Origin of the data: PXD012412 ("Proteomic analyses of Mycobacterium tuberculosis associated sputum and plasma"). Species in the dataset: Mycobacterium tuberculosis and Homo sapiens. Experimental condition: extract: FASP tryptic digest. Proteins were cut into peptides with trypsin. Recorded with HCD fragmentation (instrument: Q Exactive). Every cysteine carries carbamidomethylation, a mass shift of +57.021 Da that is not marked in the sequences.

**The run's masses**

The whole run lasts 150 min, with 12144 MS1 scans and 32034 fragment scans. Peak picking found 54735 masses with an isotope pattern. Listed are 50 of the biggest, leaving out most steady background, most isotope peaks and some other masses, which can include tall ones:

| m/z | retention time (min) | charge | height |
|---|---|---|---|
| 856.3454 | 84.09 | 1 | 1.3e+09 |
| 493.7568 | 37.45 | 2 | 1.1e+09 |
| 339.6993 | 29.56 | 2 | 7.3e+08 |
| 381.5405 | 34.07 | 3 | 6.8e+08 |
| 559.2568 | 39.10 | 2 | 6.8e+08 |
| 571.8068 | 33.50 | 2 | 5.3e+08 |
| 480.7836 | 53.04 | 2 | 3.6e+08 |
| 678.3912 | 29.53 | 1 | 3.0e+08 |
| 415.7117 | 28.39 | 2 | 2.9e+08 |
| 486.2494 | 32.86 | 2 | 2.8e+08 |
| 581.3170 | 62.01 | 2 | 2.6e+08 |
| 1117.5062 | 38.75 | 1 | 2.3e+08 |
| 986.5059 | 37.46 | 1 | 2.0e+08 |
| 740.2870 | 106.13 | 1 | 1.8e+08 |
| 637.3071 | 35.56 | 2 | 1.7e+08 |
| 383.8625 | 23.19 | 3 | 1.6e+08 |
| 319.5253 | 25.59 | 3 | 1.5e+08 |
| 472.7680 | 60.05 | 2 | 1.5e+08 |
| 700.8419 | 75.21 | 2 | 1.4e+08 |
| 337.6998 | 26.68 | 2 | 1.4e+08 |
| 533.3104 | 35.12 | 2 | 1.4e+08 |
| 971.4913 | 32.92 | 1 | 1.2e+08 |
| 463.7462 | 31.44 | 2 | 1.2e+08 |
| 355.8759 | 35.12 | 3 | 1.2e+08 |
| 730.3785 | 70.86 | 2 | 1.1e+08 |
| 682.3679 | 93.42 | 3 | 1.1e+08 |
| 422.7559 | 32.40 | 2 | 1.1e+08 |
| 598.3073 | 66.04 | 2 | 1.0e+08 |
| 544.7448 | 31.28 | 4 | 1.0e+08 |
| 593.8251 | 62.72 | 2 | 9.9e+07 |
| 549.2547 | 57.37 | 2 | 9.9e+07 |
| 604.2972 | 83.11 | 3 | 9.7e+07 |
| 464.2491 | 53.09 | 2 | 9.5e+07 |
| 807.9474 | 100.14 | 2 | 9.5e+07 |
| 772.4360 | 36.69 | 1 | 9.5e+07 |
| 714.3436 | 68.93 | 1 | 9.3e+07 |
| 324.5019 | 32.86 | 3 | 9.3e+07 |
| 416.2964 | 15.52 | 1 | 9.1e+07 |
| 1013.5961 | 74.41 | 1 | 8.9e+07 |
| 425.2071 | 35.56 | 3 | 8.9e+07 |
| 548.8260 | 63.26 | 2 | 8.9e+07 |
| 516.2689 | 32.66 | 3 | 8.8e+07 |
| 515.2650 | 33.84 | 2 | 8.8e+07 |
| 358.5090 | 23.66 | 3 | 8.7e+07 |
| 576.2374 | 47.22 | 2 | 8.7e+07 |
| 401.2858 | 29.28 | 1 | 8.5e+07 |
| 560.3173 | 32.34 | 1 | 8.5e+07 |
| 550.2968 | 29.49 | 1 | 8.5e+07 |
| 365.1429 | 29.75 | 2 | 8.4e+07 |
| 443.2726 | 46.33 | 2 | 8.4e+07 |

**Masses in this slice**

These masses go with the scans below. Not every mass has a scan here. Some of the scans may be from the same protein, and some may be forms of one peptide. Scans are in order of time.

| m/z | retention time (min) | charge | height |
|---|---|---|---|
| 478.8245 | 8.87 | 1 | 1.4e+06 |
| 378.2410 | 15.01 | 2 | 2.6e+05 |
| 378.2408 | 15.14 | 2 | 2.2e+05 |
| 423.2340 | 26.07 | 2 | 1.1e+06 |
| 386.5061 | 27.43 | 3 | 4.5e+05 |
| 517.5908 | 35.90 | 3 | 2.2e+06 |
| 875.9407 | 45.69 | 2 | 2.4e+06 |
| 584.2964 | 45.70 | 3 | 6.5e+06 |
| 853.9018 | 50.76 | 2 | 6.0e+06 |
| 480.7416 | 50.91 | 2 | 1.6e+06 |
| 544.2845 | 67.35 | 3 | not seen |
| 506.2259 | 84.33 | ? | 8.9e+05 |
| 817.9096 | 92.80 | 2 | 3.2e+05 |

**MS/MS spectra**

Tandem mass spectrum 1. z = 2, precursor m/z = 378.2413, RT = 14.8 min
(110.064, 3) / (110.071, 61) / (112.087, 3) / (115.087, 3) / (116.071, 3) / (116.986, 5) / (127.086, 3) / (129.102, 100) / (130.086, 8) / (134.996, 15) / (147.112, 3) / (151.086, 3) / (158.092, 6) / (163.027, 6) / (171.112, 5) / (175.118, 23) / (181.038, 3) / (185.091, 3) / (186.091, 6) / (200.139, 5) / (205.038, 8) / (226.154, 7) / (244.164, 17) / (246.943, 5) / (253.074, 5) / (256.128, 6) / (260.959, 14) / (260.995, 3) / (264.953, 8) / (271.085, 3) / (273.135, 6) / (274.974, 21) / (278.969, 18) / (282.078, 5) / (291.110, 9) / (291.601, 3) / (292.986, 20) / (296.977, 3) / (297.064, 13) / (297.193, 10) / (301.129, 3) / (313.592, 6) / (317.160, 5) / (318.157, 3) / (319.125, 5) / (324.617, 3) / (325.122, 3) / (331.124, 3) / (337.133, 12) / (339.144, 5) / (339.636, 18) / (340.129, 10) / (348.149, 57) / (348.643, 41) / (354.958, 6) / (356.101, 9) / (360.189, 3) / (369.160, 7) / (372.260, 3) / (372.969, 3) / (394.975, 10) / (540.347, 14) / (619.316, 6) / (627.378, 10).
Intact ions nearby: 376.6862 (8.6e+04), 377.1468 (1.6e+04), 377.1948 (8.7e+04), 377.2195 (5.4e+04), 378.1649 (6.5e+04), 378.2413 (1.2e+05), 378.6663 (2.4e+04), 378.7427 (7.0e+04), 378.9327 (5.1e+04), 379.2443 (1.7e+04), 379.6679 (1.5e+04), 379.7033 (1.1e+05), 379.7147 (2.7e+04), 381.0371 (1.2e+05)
Possible identities:
#1 KSPAKPK: fair, 70%
From: Histone H1.5 (H1-5, P16401), if the peptide is right
Labelled peaks:
y1-H2O 129.102
y2 244.164
y5 540.347
y6 627.378
y1-NH3 130.086
y2-H2O 226.154
y1 147.112
y3 372.260

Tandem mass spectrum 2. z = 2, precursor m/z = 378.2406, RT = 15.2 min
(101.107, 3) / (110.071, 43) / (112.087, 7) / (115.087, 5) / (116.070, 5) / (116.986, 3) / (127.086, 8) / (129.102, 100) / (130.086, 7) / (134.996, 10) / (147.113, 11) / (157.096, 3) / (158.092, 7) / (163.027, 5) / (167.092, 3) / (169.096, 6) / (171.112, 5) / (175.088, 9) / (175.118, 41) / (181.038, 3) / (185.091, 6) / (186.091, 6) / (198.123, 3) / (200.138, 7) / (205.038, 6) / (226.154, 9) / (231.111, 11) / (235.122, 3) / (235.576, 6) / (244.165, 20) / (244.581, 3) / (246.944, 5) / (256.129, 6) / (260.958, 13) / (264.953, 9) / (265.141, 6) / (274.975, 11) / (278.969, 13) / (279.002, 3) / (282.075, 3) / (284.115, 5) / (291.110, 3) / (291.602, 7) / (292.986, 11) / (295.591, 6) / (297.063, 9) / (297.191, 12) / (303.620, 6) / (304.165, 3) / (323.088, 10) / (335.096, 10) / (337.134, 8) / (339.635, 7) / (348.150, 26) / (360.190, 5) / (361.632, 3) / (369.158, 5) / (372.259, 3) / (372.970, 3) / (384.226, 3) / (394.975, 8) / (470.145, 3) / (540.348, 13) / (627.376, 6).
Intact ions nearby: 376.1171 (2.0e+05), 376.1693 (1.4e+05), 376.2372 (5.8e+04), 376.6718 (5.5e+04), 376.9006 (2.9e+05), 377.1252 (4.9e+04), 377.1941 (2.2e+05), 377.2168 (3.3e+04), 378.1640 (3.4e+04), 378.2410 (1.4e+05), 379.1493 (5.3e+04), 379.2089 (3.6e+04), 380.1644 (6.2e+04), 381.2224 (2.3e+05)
Possible identities:
#1 KSPAKPK: good, 85%
From: Histone H1.5 (H1-5, P16401)
Labelled peaks:
y1-H2O 129.102
y2 244.165
y5 540.348
y1 147.113
y2-H2O 226.154
y1-NH3 130.086
y6 627.376
b2-H2O 198.123
y3 372.259
a1 101.107
b4 384.226

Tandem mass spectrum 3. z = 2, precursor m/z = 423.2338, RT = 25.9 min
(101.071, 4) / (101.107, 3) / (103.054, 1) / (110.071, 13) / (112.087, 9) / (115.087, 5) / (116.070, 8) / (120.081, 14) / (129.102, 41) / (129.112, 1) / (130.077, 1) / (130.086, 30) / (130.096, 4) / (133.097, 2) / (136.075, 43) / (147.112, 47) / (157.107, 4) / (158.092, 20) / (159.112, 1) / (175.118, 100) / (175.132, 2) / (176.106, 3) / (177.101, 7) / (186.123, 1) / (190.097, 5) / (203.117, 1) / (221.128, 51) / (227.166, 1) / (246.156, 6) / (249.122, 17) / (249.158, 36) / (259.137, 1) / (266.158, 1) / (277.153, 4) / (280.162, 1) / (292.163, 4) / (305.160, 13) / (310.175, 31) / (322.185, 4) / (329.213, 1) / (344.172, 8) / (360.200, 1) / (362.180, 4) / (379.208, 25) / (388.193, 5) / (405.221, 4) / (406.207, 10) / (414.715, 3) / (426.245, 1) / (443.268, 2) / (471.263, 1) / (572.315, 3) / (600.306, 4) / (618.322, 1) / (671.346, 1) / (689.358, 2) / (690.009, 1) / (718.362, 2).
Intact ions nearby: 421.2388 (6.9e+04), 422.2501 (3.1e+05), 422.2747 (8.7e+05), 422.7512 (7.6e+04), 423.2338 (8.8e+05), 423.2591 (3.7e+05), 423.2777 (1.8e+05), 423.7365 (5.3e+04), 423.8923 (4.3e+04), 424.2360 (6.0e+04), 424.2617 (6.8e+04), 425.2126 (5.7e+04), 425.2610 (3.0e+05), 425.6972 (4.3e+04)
Possible identities:
#1 RASGVEAR: speculative, 35%
#2 RDQLSAR: speculative, 25%
#3 RITNDAR: speculative, 15%
#4 RSGALDAR: speculative, 5%
Different peptides fit this precursor.
From: Endoplasmic reticulum resident protein 29 (ERP29, P30040), if the peptide is right
Labelled peaks (best match):
y1 175.118
y1-NH3 158.092
Imm-R-NH3 112.087
y2 246.156
b6 600.306
y1-H2O 157.107
parent-NH3++ 414.715
a6 572.315
y7 689.358
a5 443.268
a1 129.112
b5 471.263
y6 618.322
b7 671.346

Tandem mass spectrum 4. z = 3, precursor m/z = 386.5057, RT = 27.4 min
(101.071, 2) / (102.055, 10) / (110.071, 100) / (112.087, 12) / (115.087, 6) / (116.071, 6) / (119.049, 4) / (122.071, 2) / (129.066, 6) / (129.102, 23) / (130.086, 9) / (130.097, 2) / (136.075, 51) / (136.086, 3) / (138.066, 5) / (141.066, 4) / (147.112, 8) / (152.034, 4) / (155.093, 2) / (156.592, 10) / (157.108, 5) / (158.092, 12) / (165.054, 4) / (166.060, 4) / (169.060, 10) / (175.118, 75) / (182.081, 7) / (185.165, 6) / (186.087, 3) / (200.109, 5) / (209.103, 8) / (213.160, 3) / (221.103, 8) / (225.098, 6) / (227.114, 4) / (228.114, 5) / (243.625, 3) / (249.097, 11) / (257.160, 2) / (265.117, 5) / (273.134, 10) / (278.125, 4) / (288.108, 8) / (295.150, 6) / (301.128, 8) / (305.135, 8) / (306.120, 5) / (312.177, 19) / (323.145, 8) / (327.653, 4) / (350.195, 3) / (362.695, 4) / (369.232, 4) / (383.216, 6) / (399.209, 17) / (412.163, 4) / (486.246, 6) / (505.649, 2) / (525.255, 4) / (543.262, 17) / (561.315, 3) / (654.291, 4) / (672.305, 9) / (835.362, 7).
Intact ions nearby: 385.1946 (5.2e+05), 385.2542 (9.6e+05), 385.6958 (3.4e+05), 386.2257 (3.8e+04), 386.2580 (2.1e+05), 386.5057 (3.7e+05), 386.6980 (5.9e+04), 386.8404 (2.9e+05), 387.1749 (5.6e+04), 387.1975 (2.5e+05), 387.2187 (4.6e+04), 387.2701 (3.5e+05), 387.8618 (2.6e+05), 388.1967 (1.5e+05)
Possible identities:
#1 GQHYEGSSHR: firm, 99%
From: Cornulin (CRNN, Q9UBG3)
Labelled peaks:
Imm-H 110.071
y1 175.118
Imm-Y 136.075
y2 312.177
y3 399.209
y5 543.262
a2 158.092
Imm-R-NH3 112.087
y2++ 156.592
b2-NH3 169.060
Imm-E 102.055
HY-CO internal 273.134
y6 672.305
b3-H2O 305.135
b3 323.145
HY internal 301.128
y7 835.362
y4 486.246
SH internal 225.098
a3 295.150
y1-H2O 157.108
y3++ 200.109
b3-NH3 306.120
y6-H2O 654.291
y6-H2O++ 327.653
y5-H2O 525.255
y4++ 243.625
b2 186.087
Imm-Q 101.071

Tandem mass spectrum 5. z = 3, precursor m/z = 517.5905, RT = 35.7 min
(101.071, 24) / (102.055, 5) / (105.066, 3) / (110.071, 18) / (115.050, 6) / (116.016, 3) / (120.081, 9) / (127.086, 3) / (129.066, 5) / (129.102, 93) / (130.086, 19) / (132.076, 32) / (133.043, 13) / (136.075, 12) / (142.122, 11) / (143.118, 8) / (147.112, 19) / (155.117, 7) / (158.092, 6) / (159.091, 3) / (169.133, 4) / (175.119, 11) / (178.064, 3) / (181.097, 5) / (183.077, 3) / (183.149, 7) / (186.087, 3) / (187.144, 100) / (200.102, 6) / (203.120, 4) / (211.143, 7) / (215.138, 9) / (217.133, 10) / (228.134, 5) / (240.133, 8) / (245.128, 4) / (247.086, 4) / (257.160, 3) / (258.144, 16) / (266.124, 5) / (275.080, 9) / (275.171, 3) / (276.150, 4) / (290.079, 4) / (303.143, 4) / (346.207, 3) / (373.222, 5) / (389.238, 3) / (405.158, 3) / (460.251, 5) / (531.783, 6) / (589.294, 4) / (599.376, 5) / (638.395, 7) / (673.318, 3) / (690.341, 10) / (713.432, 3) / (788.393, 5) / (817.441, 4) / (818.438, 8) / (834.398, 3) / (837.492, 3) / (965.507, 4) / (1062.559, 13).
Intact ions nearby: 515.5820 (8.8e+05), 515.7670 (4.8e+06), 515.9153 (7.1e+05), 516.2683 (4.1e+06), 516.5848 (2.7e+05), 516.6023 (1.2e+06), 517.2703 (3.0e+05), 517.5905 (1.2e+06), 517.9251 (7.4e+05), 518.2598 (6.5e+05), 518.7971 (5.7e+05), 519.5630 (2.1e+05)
Possible identities:
#1 TINCPFKTENAQK: firm, 99%
From: Polymeric immunoglobulin receptor (PIGR, P01833)
Labelled peaks:
a2 187.144
y1-H2O 129.102
Imm-Q 101.071
y1 147.112
y1-NH3 130.086
y2-NH3 258.144
Imm-C(cam) 133.043
y9 1062.559
y6 690.341
b2 215.138
Imm-F 120.081
y7 818.438
y9++ 531.783
y4 460.251
PFK internal 373.222
Imm-E 102.055
y8 965.507
y5 589.294
y2-H2O 257.160
y2 275.171
y6-NH3 673.318
CPF internal 405.158
y3 346.207

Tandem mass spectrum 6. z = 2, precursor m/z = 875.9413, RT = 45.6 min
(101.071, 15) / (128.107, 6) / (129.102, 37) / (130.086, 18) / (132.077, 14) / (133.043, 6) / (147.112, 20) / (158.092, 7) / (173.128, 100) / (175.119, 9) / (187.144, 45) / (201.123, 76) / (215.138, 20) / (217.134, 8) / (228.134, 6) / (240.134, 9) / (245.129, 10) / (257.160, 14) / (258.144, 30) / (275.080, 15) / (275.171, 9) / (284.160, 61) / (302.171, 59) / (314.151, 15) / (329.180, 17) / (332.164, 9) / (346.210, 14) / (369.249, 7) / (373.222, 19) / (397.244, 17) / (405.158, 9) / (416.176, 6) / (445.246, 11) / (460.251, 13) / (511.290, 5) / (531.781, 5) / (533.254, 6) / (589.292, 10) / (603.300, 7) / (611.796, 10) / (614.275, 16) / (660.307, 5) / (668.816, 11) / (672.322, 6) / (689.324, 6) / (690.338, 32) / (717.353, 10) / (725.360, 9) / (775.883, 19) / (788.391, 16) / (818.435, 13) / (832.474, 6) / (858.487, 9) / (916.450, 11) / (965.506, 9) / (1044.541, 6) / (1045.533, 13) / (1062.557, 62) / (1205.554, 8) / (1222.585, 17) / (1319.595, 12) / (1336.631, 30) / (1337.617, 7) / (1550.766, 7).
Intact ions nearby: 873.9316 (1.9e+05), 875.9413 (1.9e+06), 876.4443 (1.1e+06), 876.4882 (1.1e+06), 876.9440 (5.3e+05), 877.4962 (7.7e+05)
Against scan 5, the neutral mass is about 200.12 Da heavier. Recurring here: that scan's y3, y4, y5, y6, y7, y8, y9 and y9++.
Possible identities:
#1 TVTINCPFKTENAQK: firm, 99%
From: Polymeric immunoglobulin receptor (PIGR, P01833)
Labelled peaks:
a2 173.128
b2 201.123
y9 1062.557
b3-H2O 284.160
b3 302.171
TI-CO internal 187.144
y1-H2O 129.102
y6 690.338
y2-NH3 258.144
y11 1336.631
TI internal 215.138
y1 147.112
PFK internal 373.222
y13++ 775.883
y1-NH3 130.086
b4-H2O 397.244
y10 1222.585
y3-NH3 329.180
Imm-Q 101.071
NC internal 275.080
y3 346.210
y2-H2O 257.160
y9-NH3 1045.533
y4 460.251
y7 818.435
y11-NH3 1319.595
y11++ 668.816
PF internal 245.129
y10++ 611.796
y5 589.292
PFKTEN internal 717.353
CPF internal 405.158
y2 275.171
y12++ 725.360
y8 965.506
y10-NH3 1205.554
PF-CO internal 217.134
y13 1550.766
CPFK internal 533.254
IN internal 228.134
b6 689.324
y9-H2O 1044.541
Imm-C(cam) 133.043
TENA internal 416.176
y11-NH3++ 660.307
y9++ 531.781
b5-H2O 511.290

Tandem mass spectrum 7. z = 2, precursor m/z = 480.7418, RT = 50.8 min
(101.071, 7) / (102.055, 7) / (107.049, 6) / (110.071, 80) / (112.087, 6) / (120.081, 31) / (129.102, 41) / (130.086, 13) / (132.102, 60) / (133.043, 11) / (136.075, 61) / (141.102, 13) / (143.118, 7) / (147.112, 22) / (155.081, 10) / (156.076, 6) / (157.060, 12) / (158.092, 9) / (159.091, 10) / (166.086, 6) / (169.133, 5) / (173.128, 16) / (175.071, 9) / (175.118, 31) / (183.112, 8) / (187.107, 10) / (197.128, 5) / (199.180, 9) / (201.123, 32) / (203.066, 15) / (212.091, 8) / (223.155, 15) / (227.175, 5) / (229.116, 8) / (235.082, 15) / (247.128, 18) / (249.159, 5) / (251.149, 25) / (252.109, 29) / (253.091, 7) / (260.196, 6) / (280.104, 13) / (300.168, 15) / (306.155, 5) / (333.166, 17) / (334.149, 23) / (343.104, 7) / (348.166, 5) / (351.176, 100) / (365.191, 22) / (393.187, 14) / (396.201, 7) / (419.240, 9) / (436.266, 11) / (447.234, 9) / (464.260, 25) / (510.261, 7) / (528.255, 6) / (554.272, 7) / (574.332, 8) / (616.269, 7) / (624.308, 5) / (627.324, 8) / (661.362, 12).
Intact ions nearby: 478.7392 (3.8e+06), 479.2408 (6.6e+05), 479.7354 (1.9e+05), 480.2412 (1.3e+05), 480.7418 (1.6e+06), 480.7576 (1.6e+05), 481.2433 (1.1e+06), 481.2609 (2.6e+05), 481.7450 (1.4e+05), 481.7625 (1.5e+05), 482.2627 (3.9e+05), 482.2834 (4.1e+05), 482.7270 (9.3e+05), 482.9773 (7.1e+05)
Possible identities:
#1 VNHLYSDL: firm, 98%
From: Plastin-2 (LCP1, P13796)
Labelled peaks:
b3 351.176
Imm-H 110.071
Imm-Y 136.075
y1 132.102
b4 464.260
b3-NH3 334.149
NHL internal 365.191
y2 247.128
b3-H2O 333.166
a4 436.266
b4-NH3 447.234
b5 627.324
y2-H2O 229.116
NHLY internal 528.255

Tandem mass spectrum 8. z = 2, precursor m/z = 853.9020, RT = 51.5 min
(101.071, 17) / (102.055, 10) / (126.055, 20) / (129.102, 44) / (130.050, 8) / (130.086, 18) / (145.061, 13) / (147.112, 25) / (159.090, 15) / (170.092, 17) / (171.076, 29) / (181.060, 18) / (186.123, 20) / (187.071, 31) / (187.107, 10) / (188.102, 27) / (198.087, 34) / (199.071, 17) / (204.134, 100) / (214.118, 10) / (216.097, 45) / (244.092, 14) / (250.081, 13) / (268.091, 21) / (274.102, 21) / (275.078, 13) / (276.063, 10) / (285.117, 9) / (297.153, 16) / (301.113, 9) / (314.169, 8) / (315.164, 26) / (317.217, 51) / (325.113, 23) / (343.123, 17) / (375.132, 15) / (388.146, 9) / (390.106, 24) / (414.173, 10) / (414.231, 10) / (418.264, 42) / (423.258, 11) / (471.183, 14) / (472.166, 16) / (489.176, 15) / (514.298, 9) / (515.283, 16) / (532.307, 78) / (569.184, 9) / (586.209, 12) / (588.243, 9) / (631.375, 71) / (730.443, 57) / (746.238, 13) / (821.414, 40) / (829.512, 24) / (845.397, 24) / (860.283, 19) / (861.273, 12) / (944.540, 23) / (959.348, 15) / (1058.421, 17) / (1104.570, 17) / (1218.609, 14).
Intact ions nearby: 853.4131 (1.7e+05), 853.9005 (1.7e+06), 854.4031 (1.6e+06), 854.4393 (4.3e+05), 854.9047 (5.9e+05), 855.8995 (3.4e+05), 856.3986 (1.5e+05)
Possible identities:
#1 QSSGENCDVVVNTLGK: firm, 99%
From: Polymeric immunoglobulin receptor (PIGR, P01833)
Labelled peaks:
y2 204.134
y5 532.307
y6 631.375
y7 730.443
y3 317.217
b2 216.097
y1-H2O 129.102
y4 418.264
b2-H2O 198.087
GE internal 187.071
a2 188.102
VNT internal 315.164
y1 147.112
NCD internal 390.106
y8 829.512
y9 944.540
SGE internal 274.102
y2-H2O 186.123
b8-H2O 860.283
y1-NH3 130.086
y10 1104.570
b4-NH3 343.123
b10-H2O 1058.421
a1 101.071
b2-NH3 199.071
b5-NH3 472.166
VNT-H2O internal 297.153
y5-NH3 515.283
CDV internal 375.132
NCDV internal 489.176
b9-H2O 959.348
y11 1218.609
EN internal 244.092
b5-H2O 471.183
SG internal 145.061
b7-NH3 746.238
NC internal 275.078
b8-NH3 861.273
b6-NH3 586.209
y2-NH3 187.107
VVNT internal 414.231
CD internal 276.063
VN internal 214.118
Imm-E 102.055
GEN internal 301.113
SGEN internal 388.146
y5-H2O 514.298
b3-H2O 285.117
DVV internal 314.169

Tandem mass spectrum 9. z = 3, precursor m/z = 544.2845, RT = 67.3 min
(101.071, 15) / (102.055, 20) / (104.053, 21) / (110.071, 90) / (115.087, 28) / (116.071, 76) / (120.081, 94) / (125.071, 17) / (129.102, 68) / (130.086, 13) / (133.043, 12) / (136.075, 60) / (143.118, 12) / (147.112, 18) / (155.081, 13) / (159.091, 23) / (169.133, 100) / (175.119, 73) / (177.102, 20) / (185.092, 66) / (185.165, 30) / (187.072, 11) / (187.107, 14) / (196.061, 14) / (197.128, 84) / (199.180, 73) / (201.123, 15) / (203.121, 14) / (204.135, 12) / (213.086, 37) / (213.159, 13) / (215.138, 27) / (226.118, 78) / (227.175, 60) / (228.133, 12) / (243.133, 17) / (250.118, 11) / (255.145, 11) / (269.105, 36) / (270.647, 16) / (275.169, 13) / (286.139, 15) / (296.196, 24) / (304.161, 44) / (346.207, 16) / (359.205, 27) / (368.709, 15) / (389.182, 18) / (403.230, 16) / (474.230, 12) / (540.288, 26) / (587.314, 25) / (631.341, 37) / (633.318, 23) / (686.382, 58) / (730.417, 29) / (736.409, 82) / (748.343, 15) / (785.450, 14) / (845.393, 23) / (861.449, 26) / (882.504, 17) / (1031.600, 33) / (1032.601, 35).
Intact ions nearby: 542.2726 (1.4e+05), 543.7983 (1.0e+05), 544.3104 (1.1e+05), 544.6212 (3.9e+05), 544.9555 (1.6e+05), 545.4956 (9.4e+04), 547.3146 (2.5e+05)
Possible identities:
#1 KMINLSVPDTIDER: good, 85%
From: Plastin-2 (LCP1, P13796) (or a close relative)
Labelled peaks:
y1 175.119
y2 304.161
y5 633.318
y7 845.393
Imm-M 104.053
Imm-E 102.055
y6 748.343

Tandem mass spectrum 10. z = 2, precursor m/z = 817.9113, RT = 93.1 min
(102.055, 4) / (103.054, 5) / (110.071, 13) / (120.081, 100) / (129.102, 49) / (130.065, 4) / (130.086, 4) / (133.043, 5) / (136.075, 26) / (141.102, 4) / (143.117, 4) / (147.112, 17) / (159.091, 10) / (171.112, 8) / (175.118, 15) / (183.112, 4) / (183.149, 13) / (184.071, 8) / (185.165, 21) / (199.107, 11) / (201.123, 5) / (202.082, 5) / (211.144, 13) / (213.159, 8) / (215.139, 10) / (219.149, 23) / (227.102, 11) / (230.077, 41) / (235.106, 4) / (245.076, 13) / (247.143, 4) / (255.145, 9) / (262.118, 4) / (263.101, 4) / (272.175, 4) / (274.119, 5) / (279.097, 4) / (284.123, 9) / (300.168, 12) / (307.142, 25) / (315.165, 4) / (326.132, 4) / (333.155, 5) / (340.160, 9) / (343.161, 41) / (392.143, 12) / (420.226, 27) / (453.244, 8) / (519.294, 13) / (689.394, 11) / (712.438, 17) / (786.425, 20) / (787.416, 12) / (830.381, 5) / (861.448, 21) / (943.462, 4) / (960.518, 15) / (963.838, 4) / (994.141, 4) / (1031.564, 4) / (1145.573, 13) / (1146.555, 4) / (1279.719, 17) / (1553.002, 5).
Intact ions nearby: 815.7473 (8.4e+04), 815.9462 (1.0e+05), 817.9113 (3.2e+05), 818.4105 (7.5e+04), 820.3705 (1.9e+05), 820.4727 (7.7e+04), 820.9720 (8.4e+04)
Possible identities:
#1 NDLFNAVGDGIVLCK: firm, 99%
From: Plastin-2 (LCP1, P13796)
Labelled peaks:
Imm-F 120.081
y1-H2O 129.102
b3 343.161
b2 230.077
y3 420.226
y2 307.142
IV-CO internal 185.165
y8 861.448
y1 147.112
y9 960.518
y4 519.294
y6 689.394
IV internal 213.159
AV internal 171.112
a2 202.082
FNA internal 333.155
Imm-C(cam) 133.043
LC internal 274.119
FN internal 262.118
AV-CO internal 143.117
y1-NH3 130.086
a3 315.165
b3-NH3 326.132

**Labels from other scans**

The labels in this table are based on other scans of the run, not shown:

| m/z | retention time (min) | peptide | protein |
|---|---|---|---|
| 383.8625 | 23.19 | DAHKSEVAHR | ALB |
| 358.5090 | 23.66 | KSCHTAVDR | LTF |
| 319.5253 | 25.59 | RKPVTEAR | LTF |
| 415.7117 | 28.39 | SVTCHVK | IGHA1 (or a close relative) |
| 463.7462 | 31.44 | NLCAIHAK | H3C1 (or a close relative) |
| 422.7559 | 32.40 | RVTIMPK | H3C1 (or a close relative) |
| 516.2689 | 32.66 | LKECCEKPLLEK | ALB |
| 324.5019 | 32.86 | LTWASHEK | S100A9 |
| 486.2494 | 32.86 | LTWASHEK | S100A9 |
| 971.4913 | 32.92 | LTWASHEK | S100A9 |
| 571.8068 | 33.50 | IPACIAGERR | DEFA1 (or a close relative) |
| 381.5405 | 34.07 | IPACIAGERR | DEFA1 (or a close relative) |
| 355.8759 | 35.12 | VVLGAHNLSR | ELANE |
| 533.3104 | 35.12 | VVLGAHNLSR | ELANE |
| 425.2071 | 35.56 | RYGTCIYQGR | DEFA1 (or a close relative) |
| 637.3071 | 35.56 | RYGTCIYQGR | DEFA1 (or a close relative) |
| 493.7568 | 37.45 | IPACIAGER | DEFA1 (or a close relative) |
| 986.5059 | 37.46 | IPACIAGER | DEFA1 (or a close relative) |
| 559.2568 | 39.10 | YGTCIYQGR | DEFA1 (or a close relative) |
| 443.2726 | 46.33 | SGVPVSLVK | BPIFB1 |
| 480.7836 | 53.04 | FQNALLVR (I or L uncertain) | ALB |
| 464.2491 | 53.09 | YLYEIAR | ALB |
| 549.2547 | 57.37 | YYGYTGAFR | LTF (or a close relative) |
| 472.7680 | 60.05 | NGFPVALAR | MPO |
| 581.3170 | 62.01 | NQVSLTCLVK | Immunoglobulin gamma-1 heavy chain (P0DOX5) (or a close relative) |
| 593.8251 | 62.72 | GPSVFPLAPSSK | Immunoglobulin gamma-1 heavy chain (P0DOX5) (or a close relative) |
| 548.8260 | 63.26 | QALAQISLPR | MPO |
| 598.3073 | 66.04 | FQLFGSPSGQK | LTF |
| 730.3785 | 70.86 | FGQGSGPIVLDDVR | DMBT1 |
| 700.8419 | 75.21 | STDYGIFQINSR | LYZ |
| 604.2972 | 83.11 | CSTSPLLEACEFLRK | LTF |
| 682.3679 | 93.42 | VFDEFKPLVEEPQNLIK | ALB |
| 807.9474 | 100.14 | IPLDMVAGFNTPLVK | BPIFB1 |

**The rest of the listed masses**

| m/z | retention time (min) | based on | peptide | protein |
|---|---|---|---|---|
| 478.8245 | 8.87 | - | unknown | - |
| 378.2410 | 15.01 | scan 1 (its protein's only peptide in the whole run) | KSPAKPK (uncertain) | H1-5, if the peptide is right (rests on one peptide) |
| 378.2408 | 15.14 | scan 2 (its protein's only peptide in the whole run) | KSPAKPK | H1-5 (rests on one peptide) |
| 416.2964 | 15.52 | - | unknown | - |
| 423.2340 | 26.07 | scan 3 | RASGVEAR (only a guess) | ERP29, if the peptide is right |
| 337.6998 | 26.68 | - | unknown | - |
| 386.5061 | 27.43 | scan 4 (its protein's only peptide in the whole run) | GQHYEGSSHR | CRNN (rests on one peptide) |
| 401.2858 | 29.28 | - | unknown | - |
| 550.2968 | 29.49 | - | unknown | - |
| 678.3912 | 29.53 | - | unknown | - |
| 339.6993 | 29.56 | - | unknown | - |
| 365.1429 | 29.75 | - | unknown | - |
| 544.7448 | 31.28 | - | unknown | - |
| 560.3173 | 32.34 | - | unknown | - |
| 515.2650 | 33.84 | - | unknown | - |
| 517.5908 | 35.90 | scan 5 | TINCPFKTENAQK | PIGR |
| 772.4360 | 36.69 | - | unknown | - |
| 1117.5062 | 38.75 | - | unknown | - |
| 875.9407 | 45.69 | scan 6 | TVTINCPFKTENAQK | PIGR |
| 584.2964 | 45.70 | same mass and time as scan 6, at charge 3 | TVTINCPFKTENAQK | PIGR |
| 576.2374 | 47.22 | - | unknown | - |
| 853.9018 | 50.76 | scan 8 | QSSGENCDVVVNTLGK | PIGR |
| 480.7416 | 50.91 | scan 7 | VNHLYSDL | LCP1 |
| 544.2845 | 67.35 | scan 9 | KMINLSVPDTIDER | LCP1 (or a close relative) |
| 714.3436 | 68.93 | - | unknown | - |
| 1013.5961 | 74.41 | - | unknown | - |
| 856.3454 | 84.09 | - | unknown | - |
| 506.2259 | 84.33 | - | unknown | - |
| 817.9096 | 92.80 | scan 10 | NDLFNAVGDGIVLCK | LCP1 |
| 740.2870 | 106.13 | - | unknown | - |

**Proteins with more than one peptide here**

- Scans 5, 6 and 8: 3 peptides of Polymeric immunoglobulin receptor (PIGR, P01833). These scans cover residues 147-161 and 273-288 of its 764 residues.
- Scans 7, 9 and 10: 3 peptides of Plastin-2 (LCP1, P13796). These scans cover residues 151-178 and 413-420 of its 627 residues. 1 of the peptides could also come from a close relative.